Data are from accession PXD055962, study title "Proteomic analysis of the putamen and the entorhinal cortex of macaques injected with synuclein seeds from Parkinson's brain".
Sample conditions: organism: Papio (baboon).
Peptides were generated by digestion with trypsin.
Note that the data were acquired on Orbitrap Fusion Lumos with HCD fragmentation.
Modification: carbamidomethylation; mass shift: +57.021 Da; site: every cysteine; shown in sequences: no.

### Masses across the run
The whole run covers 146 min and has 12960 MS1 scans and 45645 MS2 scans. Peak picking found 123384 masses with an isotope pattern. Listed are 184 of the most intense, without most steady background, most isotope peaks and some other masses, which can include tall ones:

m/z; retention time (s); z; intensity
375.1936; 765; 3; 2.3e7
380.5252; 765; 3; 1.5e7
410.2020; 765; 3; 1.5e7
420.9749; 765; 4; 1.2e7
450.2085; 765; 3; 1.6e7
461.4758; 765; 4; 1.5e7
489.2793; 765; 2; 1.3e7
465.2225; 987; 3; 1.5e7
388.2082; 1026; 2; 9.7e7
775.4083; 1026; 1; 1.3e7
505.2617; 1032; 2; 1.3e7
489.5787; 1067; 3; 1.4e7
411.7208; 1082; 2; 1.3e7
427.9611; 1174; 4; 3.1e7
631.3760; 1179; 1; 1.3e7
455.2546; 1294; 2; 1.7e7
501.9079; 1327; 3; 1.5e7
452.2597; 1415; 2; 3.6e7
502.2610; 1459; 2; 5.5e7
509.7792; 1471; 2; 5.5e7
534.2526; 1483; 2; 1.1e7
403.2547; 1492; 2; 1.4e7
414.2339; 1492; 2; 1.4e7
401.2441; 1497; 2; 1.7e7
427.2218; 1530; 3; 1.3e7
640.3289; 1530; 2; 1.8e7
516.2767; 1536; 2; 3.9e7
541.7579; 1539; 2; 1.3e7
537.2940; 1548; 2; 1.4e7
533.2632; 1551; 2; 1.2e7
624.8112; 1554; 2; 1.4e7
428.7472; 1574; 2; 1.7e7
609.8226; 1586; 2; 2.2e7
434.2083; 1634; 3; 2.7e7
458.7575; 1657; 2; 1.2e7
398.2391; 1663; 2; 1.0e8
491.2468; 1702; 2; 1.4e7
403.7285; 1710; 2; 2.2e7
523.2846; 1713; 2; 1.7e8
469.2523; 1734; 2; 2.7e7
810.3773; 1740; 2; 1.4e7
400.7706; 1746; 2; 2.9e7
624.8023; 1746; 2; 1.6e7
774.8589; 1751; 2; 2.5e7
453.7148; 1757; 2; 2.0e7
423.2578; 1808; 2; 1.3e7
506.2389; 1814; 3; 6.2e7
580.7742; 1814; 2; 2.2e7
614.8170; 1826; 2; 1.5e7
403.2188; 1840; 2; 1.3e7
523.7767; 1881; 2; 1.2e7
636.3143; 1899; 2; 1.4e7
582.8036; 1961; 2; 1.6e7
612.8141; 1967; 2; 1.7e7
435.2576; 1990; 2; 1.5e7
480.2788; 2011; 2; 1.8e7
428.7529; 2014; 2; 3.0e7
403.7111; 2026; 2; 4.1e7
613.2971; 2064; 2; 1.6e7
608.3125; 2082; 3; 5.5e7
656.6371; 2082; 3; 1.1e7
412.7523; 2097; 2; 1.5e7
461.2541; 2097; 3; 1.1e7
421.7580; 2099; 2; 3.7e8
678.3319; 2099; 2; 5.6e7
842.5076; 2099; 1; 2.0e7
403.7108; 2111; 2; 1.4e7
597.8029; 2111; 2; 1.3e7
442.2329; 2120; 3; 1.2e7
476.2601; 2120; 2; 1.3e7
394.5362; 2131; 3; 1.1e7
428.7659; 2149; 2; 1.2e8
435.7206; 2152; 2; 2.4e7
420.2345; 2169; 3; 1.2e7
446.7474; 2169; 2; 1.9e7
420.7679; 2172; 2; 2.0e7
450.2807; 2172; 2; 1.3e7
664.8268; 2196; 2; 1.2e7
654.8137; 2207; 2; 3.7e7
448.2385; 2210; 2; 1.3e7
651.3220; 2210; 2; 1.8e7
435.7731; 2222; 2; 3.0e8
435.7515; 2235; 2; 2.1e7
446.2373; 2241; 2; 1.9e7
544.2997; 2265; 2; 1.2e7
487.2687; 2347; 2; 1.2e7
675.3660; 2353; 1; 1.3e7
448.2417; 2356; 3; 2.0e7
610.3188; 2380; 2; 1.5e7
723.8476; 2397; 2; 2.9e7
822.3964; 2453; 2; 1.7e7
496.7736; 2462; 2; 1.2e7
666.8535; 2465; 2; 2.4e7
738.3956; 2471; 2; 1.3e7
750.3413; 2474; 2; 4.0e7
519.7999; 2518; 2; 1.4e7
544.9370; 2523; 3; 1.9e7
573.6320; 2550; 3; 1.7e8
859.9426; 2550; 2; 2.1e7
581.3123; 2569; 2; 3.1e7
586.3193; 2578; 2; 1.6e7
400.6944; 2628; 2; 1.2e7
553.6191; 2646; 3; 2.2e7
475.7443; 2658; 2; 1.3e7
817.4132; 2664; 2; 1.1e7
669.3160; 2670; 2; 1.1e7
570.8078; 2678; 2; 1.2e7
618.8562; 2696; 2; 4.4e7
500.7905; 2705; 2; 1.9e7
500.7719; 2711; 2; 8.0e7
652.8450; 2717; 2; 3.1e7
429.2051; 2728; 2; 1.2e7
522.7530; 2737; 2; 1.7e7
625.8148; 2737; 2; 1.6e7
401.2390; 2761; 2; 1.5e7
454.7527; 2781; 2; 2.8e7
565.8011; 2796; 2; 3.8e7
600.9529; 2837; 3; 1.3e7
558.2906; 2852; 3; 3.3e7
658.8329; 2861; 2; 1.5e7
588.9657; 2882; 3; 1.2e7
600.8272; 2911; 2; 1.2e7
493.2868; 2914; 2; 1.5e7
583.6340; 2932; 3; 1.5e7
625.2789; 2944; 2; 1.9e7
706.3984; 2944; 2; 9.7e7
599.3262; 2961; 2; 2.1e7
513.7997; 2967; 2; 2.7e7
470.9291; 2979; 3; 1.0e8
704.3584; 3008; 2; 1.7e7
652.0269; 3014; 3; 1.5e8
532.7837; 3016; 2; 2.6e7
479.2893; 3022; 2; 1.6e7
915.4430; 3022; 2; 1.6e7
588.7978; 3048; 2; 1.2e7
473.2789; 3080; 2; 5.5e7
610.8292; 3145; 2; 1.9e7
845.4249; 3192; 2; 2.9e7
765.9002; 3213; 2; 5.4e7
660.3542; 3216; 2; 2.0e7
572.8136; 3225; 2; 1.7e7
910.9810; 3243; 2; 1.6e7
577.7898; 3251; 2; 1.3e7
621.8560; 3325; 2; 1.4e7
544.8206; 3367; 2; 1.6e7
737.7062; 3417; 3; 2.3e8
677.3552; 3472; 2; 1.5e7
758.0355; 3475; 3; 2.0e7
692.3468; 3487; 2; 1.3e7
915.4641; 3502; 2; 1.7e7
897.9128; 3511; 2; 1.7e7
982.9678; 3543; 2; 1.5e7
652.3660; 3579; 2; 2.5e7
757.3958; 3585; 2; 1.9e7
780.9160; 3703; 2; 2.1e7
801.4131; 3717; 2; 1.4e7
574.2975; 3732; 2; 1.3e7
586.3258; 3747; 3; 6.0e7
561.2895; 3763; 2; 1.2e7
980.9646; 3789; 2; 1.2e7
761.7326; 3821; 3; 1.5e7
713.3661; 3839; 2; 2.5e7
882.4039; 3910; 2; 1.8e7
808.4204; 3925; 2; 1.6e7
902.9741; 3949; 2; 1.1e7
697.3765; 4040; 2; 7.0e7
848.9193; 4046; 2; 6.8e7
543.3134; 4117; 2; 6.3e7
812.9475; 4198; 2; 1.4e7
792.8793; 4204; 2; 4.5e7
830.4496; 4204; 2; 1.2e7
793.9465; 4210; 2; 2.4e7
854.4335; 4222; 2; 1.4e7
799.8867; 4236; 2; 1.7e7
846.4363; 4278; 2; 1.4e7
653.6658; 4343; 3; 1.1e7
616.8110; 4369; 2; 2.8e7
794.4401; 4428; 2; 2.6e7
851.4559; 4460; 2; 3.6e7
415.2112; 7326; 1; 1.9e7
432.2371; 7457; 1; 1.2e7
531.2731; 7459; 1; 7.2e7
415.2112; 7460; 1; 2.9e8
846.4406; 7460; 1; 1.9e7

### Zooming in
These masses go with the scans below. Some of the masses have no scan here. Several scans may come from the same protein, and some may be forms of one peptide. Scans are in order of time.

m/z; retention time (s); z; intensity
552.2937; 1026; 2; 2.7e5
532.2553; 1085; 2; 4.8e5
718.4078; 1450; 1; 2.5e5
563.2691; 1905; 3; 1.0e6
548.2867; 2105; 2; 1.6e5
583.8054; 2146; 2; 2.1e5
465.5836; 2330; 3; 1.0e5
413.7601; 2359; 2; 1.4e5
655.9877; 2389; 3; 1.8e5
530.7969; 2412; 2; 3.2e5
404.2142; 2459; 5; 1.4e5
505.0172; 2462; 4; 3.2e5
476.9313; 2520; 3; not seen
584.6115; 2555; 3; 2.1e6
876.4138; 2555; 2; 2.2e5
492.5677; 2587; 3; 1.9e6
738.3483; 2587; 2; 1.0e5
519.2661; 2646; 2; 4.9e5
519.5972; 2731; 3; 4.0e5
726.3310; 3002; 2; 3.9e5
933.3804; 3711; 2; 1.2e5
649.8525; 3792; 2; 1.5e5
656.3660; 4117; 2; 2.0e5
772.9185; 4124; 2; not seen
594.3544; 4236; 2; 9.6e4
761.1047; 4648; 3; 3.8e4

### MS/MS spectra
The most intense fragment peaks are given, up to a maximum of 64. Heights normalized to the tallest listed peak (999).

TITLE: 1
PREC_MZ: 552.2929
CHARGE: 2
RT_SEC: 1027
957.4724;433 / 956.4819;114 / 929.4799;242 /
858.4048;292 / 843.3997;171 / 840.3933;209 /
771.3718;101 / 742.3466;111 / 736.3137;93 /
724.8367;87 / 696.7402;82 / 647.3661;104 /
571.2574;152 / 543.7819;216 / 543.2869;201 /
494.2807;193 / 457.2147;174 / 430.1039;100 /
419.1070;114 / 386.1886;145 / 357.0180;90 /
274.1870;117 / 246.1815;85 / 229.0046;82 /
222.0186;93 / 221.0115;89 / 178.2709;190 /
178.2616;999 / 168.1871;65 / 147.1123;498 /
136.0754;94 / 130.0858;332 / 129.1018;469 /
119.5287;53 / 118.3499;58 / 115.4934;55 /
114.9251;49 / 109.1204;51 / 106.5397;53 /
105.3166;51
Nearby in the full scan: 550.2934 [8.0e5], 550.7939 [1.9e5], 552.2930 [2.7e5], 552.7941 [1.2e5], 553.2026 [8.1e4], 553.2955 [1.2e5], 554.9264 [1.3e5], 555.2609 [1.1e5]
Possible identities:
#1 RGQDNLSSVK (0.99)
Assigned peaks: 129.1018 y1-H2O, 130.0858 y1-NH3, 147.1123 y1, 246.1815 y2, 386.1886 b7²⁺, 457.2147 b4, 543.2869 p-H2O²⁺, 543.7819 p-NH3²⁺, 571.2574 b5, 647.3661 y6, 771.3718 b7, 840.3933 b8-H2O, 858.4048 b8, 929.4799 a9, 957.4724 b9

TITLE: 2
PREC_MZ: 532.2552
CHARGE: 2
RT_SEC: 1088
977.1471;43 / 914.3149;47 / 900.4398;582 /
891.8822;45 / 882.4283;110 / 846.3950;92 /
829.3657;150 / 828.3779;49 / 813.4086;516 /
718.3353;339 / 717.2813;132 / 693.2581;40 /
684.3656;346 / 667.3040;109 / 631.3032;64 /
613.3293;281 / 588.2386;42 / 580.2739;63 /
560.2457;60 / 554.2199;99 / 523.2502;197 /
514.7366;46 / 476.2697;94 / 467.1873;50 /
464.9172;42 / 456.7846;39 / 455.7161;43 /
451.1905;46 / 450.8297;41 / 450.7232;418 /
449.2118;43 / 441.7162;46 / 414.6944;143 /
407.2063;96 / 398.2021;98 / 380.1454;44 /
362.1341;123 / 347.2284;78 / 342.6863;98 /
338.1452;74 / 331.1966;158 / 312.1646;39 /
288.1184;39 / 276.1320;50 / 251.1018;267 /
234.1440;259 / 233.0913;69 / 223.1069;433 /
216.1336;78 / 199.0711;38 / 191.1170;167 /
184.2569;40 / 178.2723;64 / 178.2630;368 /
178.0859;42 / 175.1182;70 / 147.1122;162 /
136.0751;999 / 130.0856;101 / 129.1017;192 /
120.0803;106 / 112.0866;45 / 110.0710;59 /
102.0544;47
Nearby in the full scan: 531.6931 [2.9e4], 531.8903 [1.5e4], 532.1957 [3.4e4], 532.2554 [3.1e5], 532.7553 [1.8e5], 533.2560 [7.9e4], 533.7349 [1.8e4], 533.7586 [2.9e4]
Possible identities:
#1 YSEAHEISK (0.99)
Assigned peaks: 102.0544 imm E, 110.0710 imm H, 129.1017 y1-H2O, 130.0856 y1-NH3, 136.0751 imm Y, 147.1122 y1, 216.1336 y2-H2O, 223.1069 a2, 233.0913 b2-H2O, 234.1440 y2, 251.1018 b2, 288.1184 internal SEA, 338.1452 internal EAH, 342.6863 y6²⁺, 347.2284 y3, 362.1341 b3-H2O, 380.1454 b3, 398.2021 y7-H2O²⁺, 407.2063 y7²⁺, 441.7162 y8-H2O²⁺, 450.7232 y8²⁺, 467.1873 internal EAHE, 476.2697 y4, 523.2502 p-H2O²⁺, 560.2457 a5, 588.2386 b5, 613.3293 y5, 684.3656 y6, 717.2813 b6, 813.4086 y7, 882.4283 y8-H2O, 900.4398 y8

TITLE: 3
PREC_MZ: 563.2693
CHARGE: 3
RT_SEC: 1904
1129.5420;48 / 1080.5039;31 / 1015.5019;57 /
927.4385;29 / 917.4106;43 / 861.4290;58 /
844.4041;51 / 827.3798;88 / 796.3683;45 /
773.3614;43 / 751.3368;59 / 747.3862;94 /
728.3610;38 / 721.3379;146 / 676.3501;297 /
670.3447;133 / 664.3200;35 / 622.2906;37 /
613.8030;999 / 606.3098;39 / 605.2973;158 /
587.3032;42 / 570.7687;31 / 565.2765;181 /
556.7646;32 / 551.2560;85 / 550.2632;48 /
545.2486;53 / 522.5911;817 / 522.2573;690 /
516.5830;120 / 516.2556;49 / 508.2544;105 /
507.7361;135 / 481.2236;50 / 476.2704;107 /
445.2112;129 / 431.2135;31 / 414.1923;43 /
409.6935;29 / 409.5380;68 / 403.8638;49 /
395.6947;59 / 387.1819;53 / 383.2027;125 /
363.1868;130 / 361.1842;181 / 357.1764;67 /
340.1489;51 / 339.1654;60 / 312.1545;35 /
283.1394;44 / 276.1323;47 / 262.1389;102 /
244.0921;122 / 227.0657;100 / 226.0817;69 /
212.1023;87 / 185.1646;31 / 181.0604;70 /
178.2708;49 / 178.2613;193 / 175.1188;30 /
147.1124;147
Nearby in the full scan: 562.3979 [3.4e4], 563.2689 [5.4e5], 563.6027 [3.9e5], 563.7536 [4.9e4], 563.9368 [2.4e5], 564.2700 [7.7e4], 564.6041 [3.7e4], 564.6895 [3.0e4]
Possible identities: unassigned

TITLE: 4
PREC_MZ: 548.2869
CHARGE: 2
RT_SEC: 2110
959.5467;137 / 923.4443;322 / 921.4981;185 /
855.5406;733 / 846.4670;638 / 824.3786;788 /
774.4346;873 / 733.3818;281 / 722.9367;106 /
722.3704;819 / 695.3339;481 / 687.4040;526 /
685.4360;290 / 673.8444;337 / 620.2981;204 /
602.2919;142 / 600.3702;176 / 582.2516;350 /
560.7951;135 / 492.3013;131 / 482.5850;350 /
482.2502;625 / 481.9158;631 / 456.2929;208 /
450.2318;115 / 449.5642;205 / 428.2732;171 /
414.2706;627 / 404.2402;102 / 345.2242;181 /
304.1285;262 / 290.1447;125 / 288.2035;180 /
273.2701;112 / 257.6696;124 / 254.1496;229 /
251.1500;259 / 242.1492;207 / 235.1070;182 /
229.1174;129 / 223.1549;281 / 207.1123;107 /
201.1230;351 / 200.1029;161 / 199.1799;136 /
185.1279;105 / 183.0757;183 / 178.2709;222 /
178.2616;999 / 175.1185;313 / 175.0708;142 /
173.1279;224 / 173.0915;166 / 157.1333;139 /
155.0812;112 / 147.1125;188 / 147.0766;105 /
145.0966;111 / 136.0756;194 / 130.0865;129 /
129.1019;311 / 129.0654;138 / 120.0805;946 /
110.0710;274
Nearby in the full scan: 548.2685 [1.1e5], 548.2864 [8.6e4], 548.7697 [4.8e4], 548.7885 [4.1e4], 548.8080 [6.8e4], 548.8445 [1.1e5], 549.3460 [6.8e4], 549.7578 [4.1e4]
Possible identities:
#1 SSFSSSVPAVK (0.99)
Assigned peaks: 120.0805 imm F, 129.1019 y1-H2O, 130.0865 y1-NH3, 147.0766 a2, 147.1125 y1, 175.0708 b2, 304.1285 b3-H2O, 414.2706 y4, 600.3702 y6, 687.4040 y7, 774.4346 y8, 921.4981 y9

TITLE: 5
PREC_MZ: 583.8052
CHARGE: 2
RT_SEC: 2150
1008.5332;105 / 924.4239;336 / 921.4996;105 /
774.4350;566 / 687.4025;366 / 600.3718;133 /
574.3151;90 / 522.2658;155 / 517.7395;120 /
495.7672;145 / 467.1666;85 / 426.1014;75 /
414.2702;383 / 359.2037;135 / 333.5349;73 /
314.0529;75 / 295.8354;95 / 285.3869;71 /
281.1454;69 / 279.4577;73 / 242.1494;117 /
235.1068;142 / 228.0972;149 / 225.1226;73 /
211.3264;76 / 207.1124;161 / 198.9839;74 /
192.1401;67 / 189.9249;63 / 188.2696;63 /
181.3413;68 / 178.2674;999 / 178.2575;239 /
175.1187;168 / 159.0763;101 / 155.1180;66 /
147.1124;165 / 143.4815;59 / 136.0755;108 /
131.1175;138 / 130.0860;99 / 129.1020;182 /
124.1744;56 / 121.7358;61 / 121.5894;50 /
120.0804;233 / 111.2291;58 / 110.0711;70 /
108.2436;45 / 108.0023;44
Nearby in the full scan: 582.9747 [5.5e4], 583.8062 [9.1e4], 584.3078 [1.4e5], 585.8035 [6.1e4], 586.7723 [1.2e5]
Relative to scan 4, this peptide measures about 71.04 Da heavier. Shared peaks include that scan's y1, y4, y6, y7, y8 and y9.
Possible identities:
#1 ASSFSSSVPAVK (0.99)
Assigned peaks: 120.0804 imm F, 129.1020 y1-H2O, 130.0860 y1-NH3, 147.1124 y1, 159.0763 b2, 228.0972 b3-H2O, 414.2702 y4, 495.7672 y10-H2O²⁺, 600.3718 y6, 687.4025 y7, 774.4350 y8, 921.4996 y9, 1008.5332 y10

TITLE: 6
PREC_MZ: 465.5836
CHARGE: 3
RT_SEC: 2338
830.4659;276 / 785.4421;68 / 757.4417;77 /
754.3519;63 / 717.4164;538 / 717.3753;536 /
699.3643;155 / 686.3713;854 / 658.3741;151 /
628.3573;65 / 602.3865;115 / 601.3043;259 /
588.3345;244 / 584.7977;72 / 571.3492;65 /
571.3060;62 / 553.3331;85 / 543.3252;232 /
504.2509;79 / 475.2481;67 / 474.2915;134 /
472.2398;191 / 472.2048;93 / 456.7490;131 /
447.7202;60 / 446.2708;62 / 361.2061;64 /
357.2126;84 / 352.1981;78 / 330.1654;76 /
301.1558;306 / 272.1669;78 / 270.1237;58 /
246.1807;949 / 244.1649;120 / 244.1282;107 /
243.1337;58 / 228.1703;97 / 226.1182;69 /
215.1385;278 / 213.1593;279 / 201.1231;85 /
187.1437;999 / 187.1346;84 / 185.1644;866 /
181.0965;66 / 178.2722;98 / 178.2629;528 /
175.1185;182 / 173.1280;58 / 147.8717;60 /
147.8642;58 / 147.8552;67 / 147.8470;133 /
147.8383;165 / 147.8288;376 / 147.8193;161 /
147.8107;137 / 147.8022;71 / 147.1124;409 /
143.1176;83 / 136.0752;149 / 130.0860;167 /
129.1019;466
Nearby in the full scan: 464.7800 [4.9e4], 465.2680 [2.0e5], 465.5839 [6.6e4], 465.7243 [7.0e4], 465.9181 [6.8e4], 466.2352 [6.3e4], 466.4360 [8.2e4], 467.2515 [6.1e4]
Possible identities:
#1 ASHSELQVPTLGR (0.85)
Assigned peaks: 175.1185 y1, 272.1669 y5²⁺, 446.2708 y4, 475.2481 b9²⁺, 543.3252 y5

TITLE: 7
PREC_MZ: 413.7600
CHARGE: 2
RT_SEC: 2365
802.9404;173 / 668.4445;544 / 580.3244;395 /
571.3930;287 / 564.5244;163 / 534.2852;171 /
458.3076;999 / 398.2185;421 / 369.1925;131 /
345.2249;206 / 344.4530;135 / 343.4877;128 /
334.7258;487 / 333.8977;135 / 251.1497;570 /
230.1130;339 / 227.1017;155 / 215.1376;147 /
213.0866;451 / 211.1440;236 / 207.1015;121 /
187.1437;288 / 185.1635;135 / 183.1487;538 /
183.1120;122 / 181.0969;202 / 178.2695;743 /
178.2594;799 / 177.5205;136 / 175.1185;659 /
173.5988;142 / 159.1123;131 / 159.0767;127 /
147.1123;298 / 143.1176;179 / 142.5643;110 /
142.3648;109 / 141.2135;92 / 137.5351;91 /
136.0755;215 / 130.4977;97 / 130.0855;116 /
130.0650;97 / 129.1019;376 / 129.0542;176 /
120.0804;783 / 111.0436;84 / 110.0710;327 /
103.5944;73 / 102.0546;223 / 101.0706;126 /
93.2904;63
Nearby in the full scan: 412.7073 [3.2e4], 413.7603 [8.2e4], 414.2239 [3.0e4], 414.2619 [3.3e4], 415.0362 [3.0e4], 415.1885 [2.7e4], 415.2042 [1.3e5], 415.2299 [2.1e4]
Possible identities:
#1 GTPLLAVR (0.99)
Assigned peaks: 159.0767 b2, 175.1185 y1, 334.7258 y6²⁺, 345.2249 y3, 458.3076 y4, 571.3930 y5, 668.4445 y6

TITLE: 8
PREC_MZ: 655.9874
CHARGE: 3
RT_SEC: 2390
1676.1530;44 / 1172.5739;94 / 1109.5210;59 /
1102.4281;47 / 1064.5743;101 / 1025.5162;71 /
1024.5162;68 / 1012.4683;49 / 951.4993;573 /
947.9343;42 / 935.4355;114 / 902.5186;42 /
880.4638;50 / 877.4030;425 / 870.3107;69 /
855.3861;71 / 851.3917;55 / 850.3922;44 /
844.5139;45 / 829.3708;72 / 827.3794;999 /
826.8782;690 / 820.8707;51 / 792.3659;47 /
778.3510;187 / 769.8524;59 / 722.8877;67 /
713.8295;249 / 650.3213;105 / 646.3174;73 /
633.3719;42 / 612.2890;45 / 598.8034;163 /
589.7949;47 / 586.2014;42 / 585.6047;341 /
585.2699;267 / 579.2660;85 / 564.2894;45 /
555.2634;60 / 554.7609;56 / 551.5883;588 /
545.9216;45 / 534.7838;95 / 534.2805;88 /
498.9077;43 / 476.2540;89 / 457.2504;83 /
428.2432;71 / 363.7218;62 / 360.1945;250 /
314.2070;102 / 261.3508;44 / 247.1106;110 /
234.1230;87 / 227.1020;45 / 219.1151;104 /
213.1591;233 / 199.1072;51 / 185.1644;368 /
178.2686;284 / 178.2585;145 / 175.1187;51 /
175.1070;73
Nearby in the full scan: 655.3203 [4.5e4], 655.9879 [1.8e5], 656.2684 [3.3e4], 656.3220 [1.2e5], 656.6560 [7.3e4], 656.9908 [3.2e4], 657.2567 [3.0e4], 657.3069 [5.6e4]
Possible identities:
#1 LVTPEDDEPDELRPGQR (0.99)
Assigned peaks: 175.1187 y1, 185.1644 a2, 213.1591 b2, 314.2070 b3, 360.1945 y3, 363.7218 y6²⁺, 428.2432 y7²⁺, 457.2504 y4, 534.2805 y9²⁺, 534.7838 y9²⁺ isotope, 551.5883 y14³⁺, 585.2699 y15³⁺, 585.6047 y15³⁺ isotope, 586.2014 internal PEDDE, 589.7949 y10-H2O²⁺, 598.8034 y10²⁺, 713.8295 y12²⁺, 778.3510 y13²⁺, 826.8782 y14²⁺, 827.3794 y14²⁺ isotope, 877.4030 y15²⁺

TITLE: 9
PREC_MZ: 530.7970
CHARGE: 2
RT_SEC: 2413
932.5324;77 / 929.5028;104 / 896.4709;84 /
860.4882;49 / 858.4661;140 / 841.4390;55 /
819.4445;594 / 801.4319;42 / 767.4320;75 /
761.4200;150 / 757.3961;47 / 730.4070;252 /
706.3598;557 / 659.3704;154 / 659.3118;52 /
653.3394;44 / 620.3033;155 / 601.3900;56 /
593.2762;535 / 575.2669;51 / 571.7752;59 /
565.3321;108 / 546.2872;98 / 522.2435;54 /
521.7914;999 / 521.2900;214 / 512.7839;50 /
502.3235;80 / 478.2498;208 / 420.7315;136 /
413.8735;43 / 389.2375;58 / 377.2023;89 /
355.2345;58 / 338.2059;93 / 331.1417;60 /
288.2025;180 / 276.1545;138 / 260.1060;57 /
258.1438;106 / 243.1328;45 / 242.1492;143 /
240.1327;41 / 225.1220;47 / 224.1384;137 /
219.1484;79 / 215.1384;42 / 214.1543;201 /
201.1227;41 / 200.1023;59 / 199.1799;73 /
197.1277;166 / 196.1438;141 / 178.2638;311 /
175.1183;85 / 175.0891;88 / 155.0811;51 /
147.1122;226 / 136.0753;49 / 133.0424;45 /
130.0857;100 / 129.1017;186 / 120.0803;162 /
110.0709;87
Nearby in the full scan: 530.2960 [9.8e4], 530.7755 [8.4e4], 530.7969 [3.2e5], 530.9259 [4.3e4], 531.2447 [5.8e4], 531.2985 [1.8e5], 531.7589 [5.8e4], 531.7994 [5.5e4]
Possible identities:
#1 QLLLDTTEK (0.99)
Assigned peaks: 129.1017 y1-H2O, 130.0857 y1-NH3, 147.1122 y1, 214.1543 a2, 224.1384 b2-H2O, 225.1220 b2-NH3, 242.1492 b2, 258.1438 y2-H2O, 276.1545 y2, 338.2059 b3-NH3, 355.2345 b3, 377.2023 y3, 478.2498 y4, 521.7914 p-H2O²⁺, 565.3321 b5-H2O, 575.2669 y5-H2O, 593.2762 y5, 706.3598 y6, 767.4320 b7-H2O, 801.4319 y7-H2O, 819.4445 y7, 896.4709 b8-H2O, 932.5324 y8

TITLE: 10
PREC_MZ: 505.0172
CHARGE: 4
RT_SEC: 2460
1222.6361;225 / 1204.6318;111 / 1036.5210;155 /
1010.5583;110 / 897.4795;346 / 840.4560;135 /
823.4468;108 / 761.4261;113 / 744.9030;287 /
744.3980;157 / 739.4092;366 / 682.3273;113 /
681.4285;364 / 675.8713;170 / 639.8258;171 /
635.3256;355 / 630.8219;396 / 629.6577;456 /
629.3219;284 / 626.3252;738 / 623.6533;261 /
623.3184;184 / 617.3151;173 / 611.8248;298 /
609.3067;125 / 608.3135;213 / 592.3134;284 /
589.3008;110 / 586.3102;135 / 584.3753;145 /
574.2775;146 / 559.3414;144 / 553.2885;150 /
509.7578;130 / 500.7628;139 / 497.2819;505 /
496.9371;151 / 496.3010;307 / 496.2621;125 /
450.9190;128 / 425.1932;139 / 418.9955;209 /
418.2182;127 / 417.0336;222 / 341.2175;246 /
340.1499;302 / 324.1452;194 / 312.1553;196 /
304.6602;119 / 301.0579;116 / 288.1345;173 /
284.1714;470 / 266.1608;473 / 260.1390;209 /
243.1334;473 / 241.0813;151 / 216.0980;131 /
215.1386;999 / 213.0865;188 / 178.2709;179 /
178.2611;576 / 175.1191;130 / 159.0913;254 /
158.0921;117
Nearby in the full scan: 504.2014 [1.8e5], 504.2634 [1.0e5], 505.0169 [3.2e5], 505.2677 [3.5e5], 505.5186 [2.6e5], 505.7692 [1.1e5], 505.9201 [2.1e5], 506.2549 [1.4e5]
Possible identities:
#1 IETWHKPDLGTLENVHK (0.99)
Assigned peaks: 159.0913 imm W, 213.0865 internal PD, 215.1386 a2, 243.1334 b2, 260.1390 internal TW-CO, 266.1608 y2-H2O, 284.1714 y2, 288.1345 internal TW, 304.6602 y5-H2O²⁺, 324.1452 internal WH, 425.1932 internal TWH, 450.9190 y12³⁺, 497.2819 y4, 500.7628 p-NH3⁴⁺, 553.2885 internal TWHK, 589.3008 b10²⁺, 592.3134 y15³⁺, 608.3135 y5-H2O, 611.8248 y11²⁺, 626.3252 y5, 630.8219 b11-H2O²⁺, 635.3256 y16³⁺, 639.8258 b11²⁺, 675.8713 y12²⁺, 739.4092 y6, 744.3980 y13²⁺, 840.4560 y7, 897.4795 y8, 1010.5583 y9, 1204.6318 y11-H2O, 1222.6361 y11

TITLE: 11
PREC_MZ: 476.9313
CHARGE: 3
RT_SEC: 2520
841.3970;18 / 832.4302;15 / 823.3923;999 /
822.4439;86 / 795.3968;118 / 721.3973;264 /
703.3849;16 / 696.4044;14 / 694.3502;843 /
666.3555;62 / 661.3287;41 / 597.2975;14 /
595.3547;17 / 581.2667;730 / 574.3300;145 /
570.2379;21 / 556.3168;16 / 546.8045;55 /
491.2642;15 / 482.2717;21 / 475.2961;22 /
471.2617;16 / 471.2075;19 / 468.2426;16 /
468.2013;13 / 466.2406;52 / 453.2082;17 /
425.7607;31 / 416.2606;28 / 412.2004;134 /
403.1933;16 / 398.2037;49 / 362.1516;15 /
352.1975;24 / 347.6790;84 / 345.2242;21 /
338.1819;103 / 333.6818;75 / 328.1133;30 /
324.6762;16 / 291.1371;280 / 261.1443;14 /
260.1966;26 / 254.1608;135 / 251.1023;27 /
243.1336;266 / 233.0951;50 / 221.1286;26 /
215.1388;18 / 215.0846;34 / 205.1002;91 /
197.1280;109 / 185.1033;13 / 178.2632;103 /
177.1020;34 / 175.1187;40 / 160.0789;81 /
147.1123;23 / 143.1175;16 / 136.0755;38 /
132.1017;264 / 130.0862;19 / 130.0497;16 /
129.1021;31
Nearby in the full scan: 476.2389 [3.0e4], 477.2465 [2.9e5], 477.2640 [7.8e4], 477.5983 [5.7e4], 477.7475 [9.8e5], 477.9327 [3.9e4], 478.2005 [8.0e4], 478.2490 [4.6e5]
Possible identities: unidentified

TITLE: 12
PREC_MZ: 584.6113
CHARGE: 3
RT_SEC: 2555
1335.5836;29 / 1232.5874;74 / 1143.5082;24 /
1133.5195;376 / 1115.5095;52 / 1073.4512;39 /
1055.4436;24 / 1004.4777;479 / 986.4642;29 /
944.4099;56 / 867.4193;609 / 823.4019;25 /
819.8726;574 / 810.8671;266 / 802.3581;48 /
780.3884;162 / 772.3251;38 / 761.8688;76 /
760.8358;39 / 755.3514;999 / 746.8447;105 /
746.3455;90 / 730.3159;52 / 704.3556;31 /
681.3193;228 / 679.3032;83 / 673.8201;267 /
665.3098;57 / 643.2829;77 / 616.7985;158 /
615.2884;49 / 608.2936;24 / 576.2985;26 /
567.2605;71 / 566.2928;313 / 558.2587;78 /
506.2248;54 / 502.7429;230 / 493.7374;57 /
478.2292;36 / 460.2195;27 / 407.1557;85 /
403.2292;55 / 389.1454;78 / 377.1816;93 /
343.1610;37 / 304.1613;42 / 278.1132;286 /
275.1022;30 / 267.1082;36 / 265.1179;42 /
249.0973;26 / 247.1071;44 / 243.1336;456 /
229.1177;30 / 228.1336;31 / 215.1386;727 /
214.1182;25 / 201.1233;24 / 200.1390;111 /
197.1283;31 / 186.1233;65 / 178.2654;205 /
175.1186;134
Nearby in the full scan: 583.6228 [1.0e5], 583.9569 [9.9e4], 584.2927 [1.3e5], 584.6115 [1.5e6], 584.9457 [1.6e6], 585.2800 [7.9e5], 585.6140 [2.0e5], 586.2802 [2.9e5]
Possible identities:
#1 IEYNVEHSVDYVER (0.99)
Assigned peaks: 175.1186 y1, 186.1233 internal NV-CO, 201.1233 internal VE-CO, 214.1182 internal NV, 215.1386 a2, 229.1177 internal VE, 243.1336 b2, 249.0973 internal EH-H2O, 267.1082 internal EH, 278.1132 internal YN, 304.1613 y2, 343.1610 internal NVE, 377.1816 internal YNV, 389.1454 internal EYN-H2O, 403.2292 y3, 407.1557 internal EYN, 493.7374 y8-H2O²⁺, 502.7429 y8²⁺, 506.2248 internal EYNV, 558.2587 y9-H2O²⁺, 566.2928 y4, 567.2605 y9²⁺, 616.7985 y10²⁺, 665.3098 y11-NH3²⁺, 673.8201 y11²⁺, 681.3193 y5, 746.3455 y12-H2O²⁺, 746.8447 y12-NH3²⁺, 755.3514 y12²⁺, 780.3884 y6, 810.8671 y13-H2O²⁺, 819.8726 y13²⁺, 867.4193 y7, 986.4642 y8-H2O, 1004.4777 y8, 1115.5095 y9-H2O, 1133.5195 y9, 1232.5874 y10

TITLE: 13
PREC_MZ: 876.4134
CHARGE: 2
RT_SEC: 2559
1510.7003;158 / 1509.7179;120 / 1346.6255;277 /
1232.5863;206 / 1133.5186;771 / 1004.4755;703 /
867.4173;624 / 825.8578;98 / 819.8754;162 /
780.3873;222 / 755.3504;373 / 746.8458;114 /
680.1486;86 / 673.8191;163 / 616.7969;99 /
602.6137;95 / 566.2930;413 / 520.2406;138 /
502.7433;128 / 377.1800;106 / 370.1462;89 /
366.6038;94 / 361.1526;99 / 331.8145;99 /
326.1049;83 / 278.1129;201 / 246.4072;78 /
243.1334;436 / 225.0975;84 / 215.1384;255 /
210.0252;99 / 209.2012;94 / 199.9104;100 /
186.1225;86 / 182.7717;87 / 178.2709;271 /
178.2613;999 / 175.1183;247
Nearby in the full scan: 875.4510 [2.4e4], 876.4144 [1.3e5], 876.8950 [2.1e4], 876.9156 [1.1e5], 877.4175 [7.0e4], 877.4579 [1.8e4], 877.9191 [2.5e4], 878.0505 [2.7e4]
The same neutral mass as scan 12, in a different charge state and at about the same time. The peaks in common include that scan's y8, y8²⁺, y9, y10, y10²⁺, y11²⁺, y12²⁺ and y13²⁺.
Possible identities:
#1 IEYNVEHSVDYVER (0.99)
Assigned peaks: 175.1183 y1, 215.1384 a2, 225.0975 internal HS, 243.1334 b2, 278.1129 internal YN, 377.1800 internal YNV, 502.7433 y8²⁺, 520.2406 b4, 566.2930 y4, 616.7969 y10²⁺, 673.8191 y11²⁺, 746.8458 y12-NH3²⁺, 755.3504 y12²⁺, 780.3873 y6, 819.8754 y13²⁺, 867.4173 y7, 1004.4755 y8, 1133.5186 y9, 1232.5863 y10, 1346.6255 y11

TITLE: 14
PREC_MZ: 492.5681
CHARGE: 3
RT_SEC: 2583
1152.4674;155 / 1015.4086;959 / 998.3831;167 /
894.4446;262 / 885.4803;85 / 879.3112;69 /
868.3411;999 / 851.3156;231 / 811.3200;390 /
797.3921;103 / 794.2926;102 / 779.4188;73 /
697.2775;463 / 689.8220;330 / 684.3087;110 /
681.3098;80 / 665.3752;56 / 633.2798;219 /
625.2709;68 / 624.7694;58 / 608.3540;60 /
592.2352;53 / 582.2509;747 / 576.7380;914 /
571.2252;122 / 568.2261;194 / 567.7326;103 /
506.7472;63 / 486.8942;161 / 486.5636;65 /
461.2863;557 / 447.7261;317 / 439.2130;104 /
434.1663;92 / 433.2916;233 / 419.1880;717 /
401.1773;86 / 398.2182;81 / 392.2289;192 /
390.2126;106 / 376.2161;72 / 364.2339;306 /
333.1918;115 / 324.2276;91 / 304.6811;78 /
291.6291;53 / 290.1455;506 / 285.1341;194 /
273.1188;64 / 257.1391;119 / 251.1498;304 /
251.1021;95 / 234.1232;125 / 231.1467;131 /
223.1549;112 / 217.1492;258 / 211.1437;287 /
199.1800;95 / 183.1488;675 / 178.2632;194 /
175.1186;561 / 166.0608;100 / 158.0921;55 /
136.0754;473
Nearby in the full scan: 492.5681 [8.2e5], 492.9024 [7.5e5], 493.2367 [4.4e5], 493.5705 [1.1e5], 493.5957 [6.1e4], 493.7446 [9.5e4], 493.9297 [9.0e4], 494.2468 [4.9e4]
Possible identities:
#1 PLIHFGNDYEDR (0.99)
Assigned peaks: 136.0754 imm Y, 158.0921 y1-NH3, 175.1186 y1, 183.1488 a2, 211.1437 b2, 223.1549 internal IH-CO, 231.1467 b4²⁺, 251.1498 internal IH, 257.1391 internal HF-CO, 273.1188 y2-NH3, 285.1341 internal HF, 290.1455 y2, 291.6291 y4²⁺, 304.6811 b5²⁺, 324.2276 b3, 333.1918 b6²⁺, 364.2339 internal LIH, 390.2126 b7²⁺, 398.2182 internal IHF, 401.1773 y3-H2O, 419.1880 y3, 433.2916 a4, 434.1663 internal FGND, 439.2130 b8-NH3²⁺, 447.7261 b8²⁺, 461.2863 b4, 486.5636 p-H2O³⁺, 486.8942 p-NH3³⁺, 567.7326 y9-H2O²⁺, 568.2261 y9-NH3²⁺, 576.7380 y9²⁺, 582.2509 y4, 608.3540 b5, 624.7694 y10-NH3²⁺, 625.2709 y10-NH3²⁺ isotope, 633.2798 y10²⁺, 665.3752 b6, 681.3098 y11-NH3²⁺, 689.8220 y11²⁺, 697.2775 y5, 779.4188 b7, 794.2926 y6-NH3, 811.3200 y6, 851.3156 y7-NH3, 868.3411 y7, 894.4446 b8, 998.3831 y8-NH3, 1015.4086 y8, 1152.4674 y9

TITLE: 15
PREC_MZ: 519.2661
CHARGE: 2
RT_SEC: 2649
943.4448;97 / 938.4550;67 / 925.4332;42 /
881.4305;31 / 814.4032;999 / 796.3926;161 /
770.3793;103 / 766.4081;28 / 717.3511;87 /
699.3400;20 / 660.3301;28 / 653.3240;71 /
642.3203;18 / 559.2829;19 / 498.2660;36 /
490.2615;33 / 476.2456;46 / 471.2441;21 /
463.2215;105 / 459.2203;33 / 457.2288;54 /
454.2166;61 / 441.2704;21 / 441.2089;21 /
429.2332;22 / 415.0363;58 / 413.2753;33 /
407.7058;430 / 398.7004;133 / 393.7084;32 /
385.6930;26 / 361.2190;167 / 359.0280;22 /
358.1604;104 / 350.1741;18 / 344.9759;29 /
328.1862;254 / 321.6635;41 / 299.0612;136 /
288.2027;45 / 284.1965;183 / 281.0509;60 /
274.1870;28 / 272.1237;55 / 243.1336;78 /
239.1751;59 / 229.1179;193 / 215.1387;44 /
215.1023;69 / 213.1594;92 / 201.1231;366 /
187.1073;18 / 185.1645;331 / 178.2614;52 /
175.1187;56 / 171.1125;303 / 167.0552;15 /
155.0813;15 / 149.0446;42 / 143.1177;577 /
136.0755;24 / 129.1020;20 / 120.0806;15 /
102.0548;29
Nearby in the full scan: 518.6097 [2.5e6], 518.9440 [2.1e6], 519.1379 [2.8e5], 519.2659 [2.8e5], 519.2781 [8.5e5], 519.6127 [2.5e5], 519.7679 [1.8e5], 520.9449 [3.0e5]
Possible identities:
#1 VGDLYSDLR (0.90)
Assigned peaks: 129.1020 a2, 136.0755 imm Y, 175.1187 y1, 272.1237 b3, 288.2027 y2, 490.2615 y4, 653.3240 y5, 766.4081 y6, 881.4305 y7, 938.4550 y8

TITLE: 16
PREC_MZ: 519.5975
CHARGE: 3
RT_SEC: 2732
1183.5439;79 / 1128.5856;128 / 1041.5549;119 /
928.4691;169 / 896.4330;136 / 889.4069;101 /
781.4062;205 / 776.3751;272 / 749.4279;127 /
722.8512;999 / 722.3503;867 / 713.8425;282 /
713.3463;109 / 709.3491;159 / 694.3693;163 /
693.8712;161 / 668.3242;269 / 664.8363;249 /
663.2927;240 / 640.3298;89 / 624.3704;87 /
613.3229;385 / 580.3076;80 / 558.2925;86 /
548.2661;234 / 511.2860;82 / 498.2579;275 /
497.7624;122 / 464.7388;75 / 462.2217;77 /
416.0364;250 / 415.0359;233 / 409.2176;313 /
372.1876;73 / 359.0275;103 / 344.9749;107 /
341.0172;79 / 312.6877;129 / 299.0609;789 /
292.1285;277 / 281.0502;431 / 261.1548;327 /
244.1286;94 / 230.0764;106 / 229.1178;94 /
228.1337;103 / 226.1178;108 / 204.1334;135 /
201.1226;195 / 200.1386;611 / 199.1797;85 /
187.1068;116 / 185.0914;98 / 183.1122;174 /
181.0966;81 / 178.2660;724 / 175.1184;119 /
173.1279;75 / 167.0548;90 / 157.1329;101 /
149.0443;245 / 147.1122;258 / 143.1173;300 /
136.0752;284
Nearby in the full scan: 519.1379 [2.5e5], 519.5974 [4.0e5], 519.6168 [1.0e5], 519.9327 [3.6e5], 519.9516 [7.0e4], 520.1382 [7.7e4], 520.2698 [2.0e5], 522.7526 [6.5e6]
Possible identities:
#1 SLSIPEDSVAADPQK (0.40)
Assigned peaks: 147.1122 y1, 173.1279 a2, 183.1122 b2-H2O, 201.1226 b2, 244.1286 y4²⁺, 558.2925 y5, 928.4691 b9

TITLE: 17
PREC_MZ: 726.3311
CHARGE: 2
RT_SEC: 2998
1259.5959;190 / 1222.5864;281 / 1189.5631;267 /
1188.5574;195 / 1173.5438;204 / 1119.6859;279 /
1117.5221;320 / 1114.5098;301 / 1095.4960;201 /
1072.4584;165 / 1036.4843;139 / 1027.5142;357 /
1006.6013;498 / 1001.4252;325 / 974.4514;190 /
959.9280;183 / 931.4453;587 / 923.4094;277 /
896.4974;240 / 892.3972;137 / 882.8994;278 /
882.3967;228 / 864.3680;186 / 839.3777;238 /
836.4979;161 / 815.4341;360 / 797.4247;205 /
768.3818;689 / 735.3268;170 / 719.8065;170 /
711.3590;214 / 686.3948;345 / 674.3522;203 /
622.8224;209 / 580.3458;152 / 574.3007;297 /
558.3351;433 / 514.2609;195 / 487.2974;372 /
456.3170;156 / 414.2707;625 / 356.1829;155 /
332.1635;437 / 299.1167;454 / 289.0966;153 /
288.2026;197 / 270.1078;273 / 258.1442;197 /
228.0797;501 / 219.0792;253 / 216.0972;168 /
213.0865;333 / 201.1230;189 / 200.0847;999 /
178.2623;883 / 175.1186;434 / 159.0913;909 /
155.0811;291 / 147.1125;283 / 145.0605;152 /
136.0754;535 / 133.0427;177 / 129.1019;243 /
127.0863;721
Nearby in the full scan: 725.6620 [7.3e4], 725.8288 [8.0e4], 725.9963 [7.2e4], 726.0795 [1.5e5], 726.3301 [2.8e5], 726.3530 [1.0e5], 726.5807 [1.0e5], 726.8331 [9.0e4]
Possible identities: unknown

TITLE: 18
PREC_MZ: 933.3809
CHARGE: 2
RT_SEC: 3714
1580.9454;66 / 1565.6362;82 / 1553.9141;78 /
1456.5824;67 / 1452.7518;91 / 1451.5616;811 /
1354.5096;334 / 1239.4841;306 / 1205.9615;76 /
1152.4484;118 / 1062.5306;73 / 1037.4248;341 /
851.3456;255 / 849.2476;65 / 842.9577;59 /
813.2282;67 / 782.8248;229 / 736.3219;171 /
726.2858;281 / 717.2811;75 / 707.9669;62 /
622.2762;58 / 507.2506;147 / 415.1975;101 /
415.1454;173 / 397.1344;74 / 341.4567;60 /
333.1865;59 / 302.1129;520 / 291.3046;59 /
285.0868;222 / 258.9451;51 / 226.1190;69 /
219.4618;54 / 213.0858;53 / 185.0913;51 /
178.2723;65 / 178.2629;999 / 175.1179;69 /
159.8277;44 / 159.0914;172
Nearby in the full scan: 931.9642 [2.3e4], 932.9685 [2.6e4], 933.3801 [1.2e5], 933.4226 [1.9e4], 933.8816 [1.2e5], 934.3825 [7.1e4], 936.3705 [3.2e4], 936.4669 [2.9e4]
Possible identities:
#1 WDLPDSDWDNDSSSAR (0.99)
Assigned peaks: 159.0914 imm W, 175.1179 y1, 185.0913 internal PD-CO, 213.0858 internal PD, 302.1129 b2, 333.1865 y3, 415.1454 internal PDSD, 415.1975 b3, 507.2506 y5, 622.2762 y6, 717.2811 y13-H2O²⁺, 726.2858 y13²⁺, 736.3219 y7, 782.8248 y14²⁺, 851.3456 y8, 1037.4248 y9, 1152.4484 y10, 1239.4841 y11, 1354.5096 y12, 1451.5616 y13

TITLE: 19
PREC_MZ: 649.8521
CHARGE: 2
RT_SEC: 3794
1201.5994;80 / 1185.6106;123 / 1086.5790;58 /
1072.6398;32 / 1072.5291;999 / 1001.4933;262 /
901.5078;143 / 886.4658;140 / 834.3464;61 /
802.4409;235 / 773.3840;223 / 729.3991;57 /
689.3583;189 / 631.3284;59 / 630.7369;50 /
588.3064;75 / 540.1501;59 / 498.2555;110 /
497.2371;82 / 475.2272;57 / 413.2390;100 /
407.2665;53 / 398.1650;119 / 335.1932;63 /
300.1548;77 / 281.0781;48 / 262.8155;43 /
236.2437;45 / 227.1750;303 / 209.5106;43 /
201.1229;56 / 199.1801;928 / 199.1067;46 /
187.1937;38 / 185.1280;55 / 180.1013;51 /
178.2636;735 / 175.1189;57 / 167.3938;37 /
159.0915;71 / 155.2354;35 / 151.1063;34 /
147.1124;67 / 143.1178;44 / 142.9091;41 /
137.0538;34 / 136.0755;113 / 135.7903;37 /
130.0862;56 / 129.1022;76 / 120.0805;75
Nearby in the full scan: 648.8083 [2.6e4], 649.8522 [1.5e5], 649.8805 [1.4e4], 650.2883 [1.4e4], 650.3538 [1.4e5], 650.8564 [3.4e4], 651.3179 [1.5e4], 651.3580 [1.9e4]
Possible identities:
#1 IIADIFQYTSK (0.99)
Assigned peaks: 120.0805 imm F, 129.1022 y1-H2O, 130.0862 y1-NH3, 136.0755 imm Y, 147.1124 y1, 185.1280 internal IA, 199.1801 a2, 227.1750 b2, 300.1548 internal IAD, 335.1932 y3, 413.2390 b4, 498.2555 y4, 773.3840 y6, 886.4658 y7, 1001.4933 y8, 1072.5291 y9, 1185.6106 y10

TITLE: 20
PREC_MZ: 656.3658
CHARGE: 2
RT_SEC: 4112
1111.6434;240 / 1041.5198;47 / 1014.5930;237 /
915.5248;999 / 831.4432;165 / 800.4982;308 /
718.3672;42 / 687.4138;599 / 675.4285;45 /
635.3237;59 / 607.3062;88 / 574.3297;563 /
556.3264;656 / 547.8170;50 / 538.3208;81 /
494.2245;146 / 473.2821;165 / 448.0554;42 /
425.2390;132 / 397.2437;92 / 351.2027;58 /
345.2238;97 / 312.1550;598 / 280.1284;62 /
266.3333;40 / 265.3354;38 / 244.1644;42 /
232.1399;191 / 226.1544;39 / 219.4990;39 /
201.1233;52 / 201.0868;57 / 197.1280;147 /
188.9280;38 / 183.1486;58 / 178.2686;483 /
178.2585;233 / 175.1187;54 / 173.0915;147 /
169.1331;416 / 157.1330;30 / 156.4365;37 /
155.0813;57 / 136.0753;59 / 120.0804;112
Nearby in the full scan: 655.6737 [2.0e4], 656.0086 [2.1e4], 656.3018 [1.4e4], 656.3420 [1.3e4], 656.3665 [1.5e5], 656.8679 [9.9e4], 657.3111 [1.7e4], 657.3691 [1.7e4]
Possible identities:
#1 EAPVDLLTQIGR (0.99)
Assigned peaks: 169.1331 internal PV-CO, 173.0915 a2, 175.1187 y1, 197.1280 internal PV, 201.0868 b2, 232.1399 y2, 280.1284 b3-H2O, 312.1550 internal PVD, 345.2238 y3, 425.2390 internal PVDL, 473.2821 y4, 494.2245 b5-H2O, 538.3208 internal PVDLL, 547.8170 y10-NH3²⁺, 556.3264 y10²⁺, 574.3297 y5, 607.3062 b6-H2O, 687.4138 y6, 800.4982 y7, 915.5248 y8, 1014.5930 y9, 1111.6434 y10

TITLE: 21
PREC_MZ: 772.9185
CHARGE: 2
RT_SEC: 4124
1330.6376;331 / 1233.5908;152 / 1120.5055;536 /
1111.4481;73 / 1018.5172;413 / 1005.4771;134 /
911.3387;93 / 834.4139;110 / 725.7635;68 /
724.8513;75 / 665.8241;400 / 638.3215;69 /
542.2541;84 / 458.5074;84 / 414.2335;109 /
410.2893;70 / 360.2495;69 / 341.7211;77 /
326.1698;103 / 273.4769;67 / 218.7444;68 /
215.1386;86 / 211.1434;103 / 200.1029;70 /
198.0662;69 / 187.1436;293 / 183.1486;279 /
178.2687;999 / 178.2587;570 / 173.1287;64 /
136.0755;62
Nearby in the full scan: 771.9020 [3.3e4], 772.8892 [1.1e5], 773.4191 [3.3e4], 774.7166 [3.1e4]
Possible identities:
#1 QATLIPDEVFNAVK (0.60)
Assigned peaks: 200.1029 b2, 414.2335 b4, 1018.5172 y9
Likely co-fragmented peptide: TIPIDGNFFTYTR (2+, m/z 772.89): 215.1386 b2, 834.4139 y6, 1005.4771 y8, 1120.5055 y9, 1233.5908 y10, 1330.6376 y11

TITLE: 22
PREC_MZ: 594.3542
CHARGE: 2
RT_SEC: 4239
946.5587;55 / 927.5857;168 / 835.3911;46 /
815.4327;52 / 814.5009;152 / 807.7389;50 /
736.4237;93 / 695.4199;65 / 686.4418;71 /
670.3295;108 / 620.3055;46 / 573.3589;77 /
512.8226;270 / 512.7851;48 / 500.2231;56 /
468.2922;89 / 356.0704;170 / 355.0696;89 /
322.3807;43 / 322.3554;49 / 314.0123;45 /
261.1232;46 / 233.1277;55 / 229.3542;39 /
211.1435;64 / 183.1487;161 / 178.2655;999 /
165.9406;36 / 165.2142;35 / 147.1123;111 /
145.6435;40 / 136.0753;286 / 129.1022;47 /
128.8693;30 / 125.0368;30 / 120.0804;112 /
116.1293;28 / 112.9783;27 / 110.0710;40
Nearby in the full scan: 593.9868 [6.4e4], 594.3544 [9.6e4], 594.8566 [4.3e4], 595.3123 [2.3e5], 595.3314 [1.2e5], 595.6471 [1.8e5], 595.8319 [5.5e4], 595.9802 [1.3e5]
Possible identities:
#1 YPLQLAELLK (0.99)
Assigned peaks: 129.1022 y1-H2O, 136.0753 imm Y, 147.1123 y1, 233.1277 a2, 261.1232 b2, 512.8226 y9²⁺, 573.3589 y5, 686.4418 y6, 814.5009 y7, 815.4327 b7, 927.5857 y8

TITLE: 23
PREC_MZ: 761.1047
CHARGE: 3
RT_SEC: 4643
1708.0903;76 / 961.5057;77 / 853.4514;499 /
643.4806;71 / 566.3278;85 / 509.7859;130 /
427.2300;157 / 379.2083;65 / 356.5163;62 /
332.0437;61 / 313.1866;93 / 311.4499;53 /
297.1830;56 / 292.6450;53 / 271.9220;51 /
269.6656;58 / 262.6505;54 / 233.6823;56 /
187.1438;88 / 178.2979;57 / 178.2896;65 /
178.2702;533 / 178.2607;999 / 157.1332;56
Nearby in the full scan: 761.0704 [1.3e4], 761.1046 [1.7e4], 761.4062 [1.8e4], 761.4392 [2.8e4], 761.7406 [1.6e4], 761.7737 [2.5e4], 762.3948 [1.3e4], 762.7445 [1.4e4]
Possible identities:
#1 QALPPAQAGALLLALPPASPSAAR (0.60)
Assigned peaks: 313.1866 b3, 427.2300 y9²⁺, 853.4514 y9

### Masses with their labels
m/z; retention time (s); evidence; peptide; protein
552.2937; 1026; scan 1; RGQDNLSSVK; ERP29
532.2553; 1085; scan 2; YSEAHEISK; YWHAG
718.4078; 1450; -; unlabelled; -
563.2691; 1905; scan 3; unlabelled; -
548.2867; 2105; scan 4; SSFSSSVPAVK; ALDH6A1
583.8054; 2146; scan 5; ASSFSSSVPAVK; ALDH6A1
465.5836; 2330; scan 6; ASHSELQVPTLGR; VAC14
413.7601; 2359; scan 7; GTPLLAVR; IRGQ
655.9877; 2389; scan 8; LVTPEDDEPDELRPGQR; VAC14
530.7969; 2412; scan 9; QLLLDTTEK; SPTBN2
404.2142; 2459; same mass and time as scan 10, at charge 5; IETWHKPDLGTLENVHK; PITPNA
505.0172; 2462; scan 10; IETWHKPDLGTLENVHK; PITPNA
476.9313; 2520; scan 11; unlabelled; -
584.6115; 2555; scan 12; IEYNVEHSVDYVER; STX1B
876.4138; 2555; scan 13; IEYNVEHSVDYVER; STX1B
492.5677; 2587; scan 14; PLIHFGNDYEDR; PRNP
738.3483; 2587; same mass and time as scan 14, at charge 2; PLIHFGNDYEDR; PRNP
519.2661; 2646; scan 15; VGDLYSDLR; SPTBN2
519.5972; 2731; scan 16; SLSIPEDSVAADPQK (only a guess); SPATA13, if the peptide is right
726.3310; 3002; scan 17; unlabelled; -
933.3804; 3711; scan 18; WDLPDSDWDNDSSSAR; SPTBN2
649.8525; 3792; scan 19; IIADIFQYTSK; MMUT
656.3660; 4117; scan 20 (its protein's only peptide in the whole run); EAPVDLLTQIGR; TMEM109 (rests on one peptide)
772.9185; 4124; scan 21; QATLIPDEVFNAVK (uncertain); LRRC40, if the peptide is right
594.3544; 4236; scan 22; YPLQLAELLK; SPATA13
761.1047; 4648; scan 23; QALPPAQAGALLLALPPASPSAAR (uncertain); IRGQ, if the peptide is right

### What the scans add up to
- Scans 4 and 5: 2 peptides of Methylmalonate-semialdehyde/malonate-semialdehyde dehydrogenase [acylating], mitochondrial (ALDH6A1, A0A096N5G8, Papio anubis). These scans cover residues 32-43 of its 537 residues.
- Scans 6 and 8: 2 peptides of Protein VAC14 homolog (VAC14, A0A2I3MIB6, Papio anubis). These scans cover residues 331-347 and 490-502 of its 782 residues.
- Scans 9, 15 and 18: 3 peptides of Spectrin beta chain (SPTBN2, A0A096MRI4, Papio anubis). These scans cover residues 26-41, 78-86 and 1901-1909 of its 2390 residues.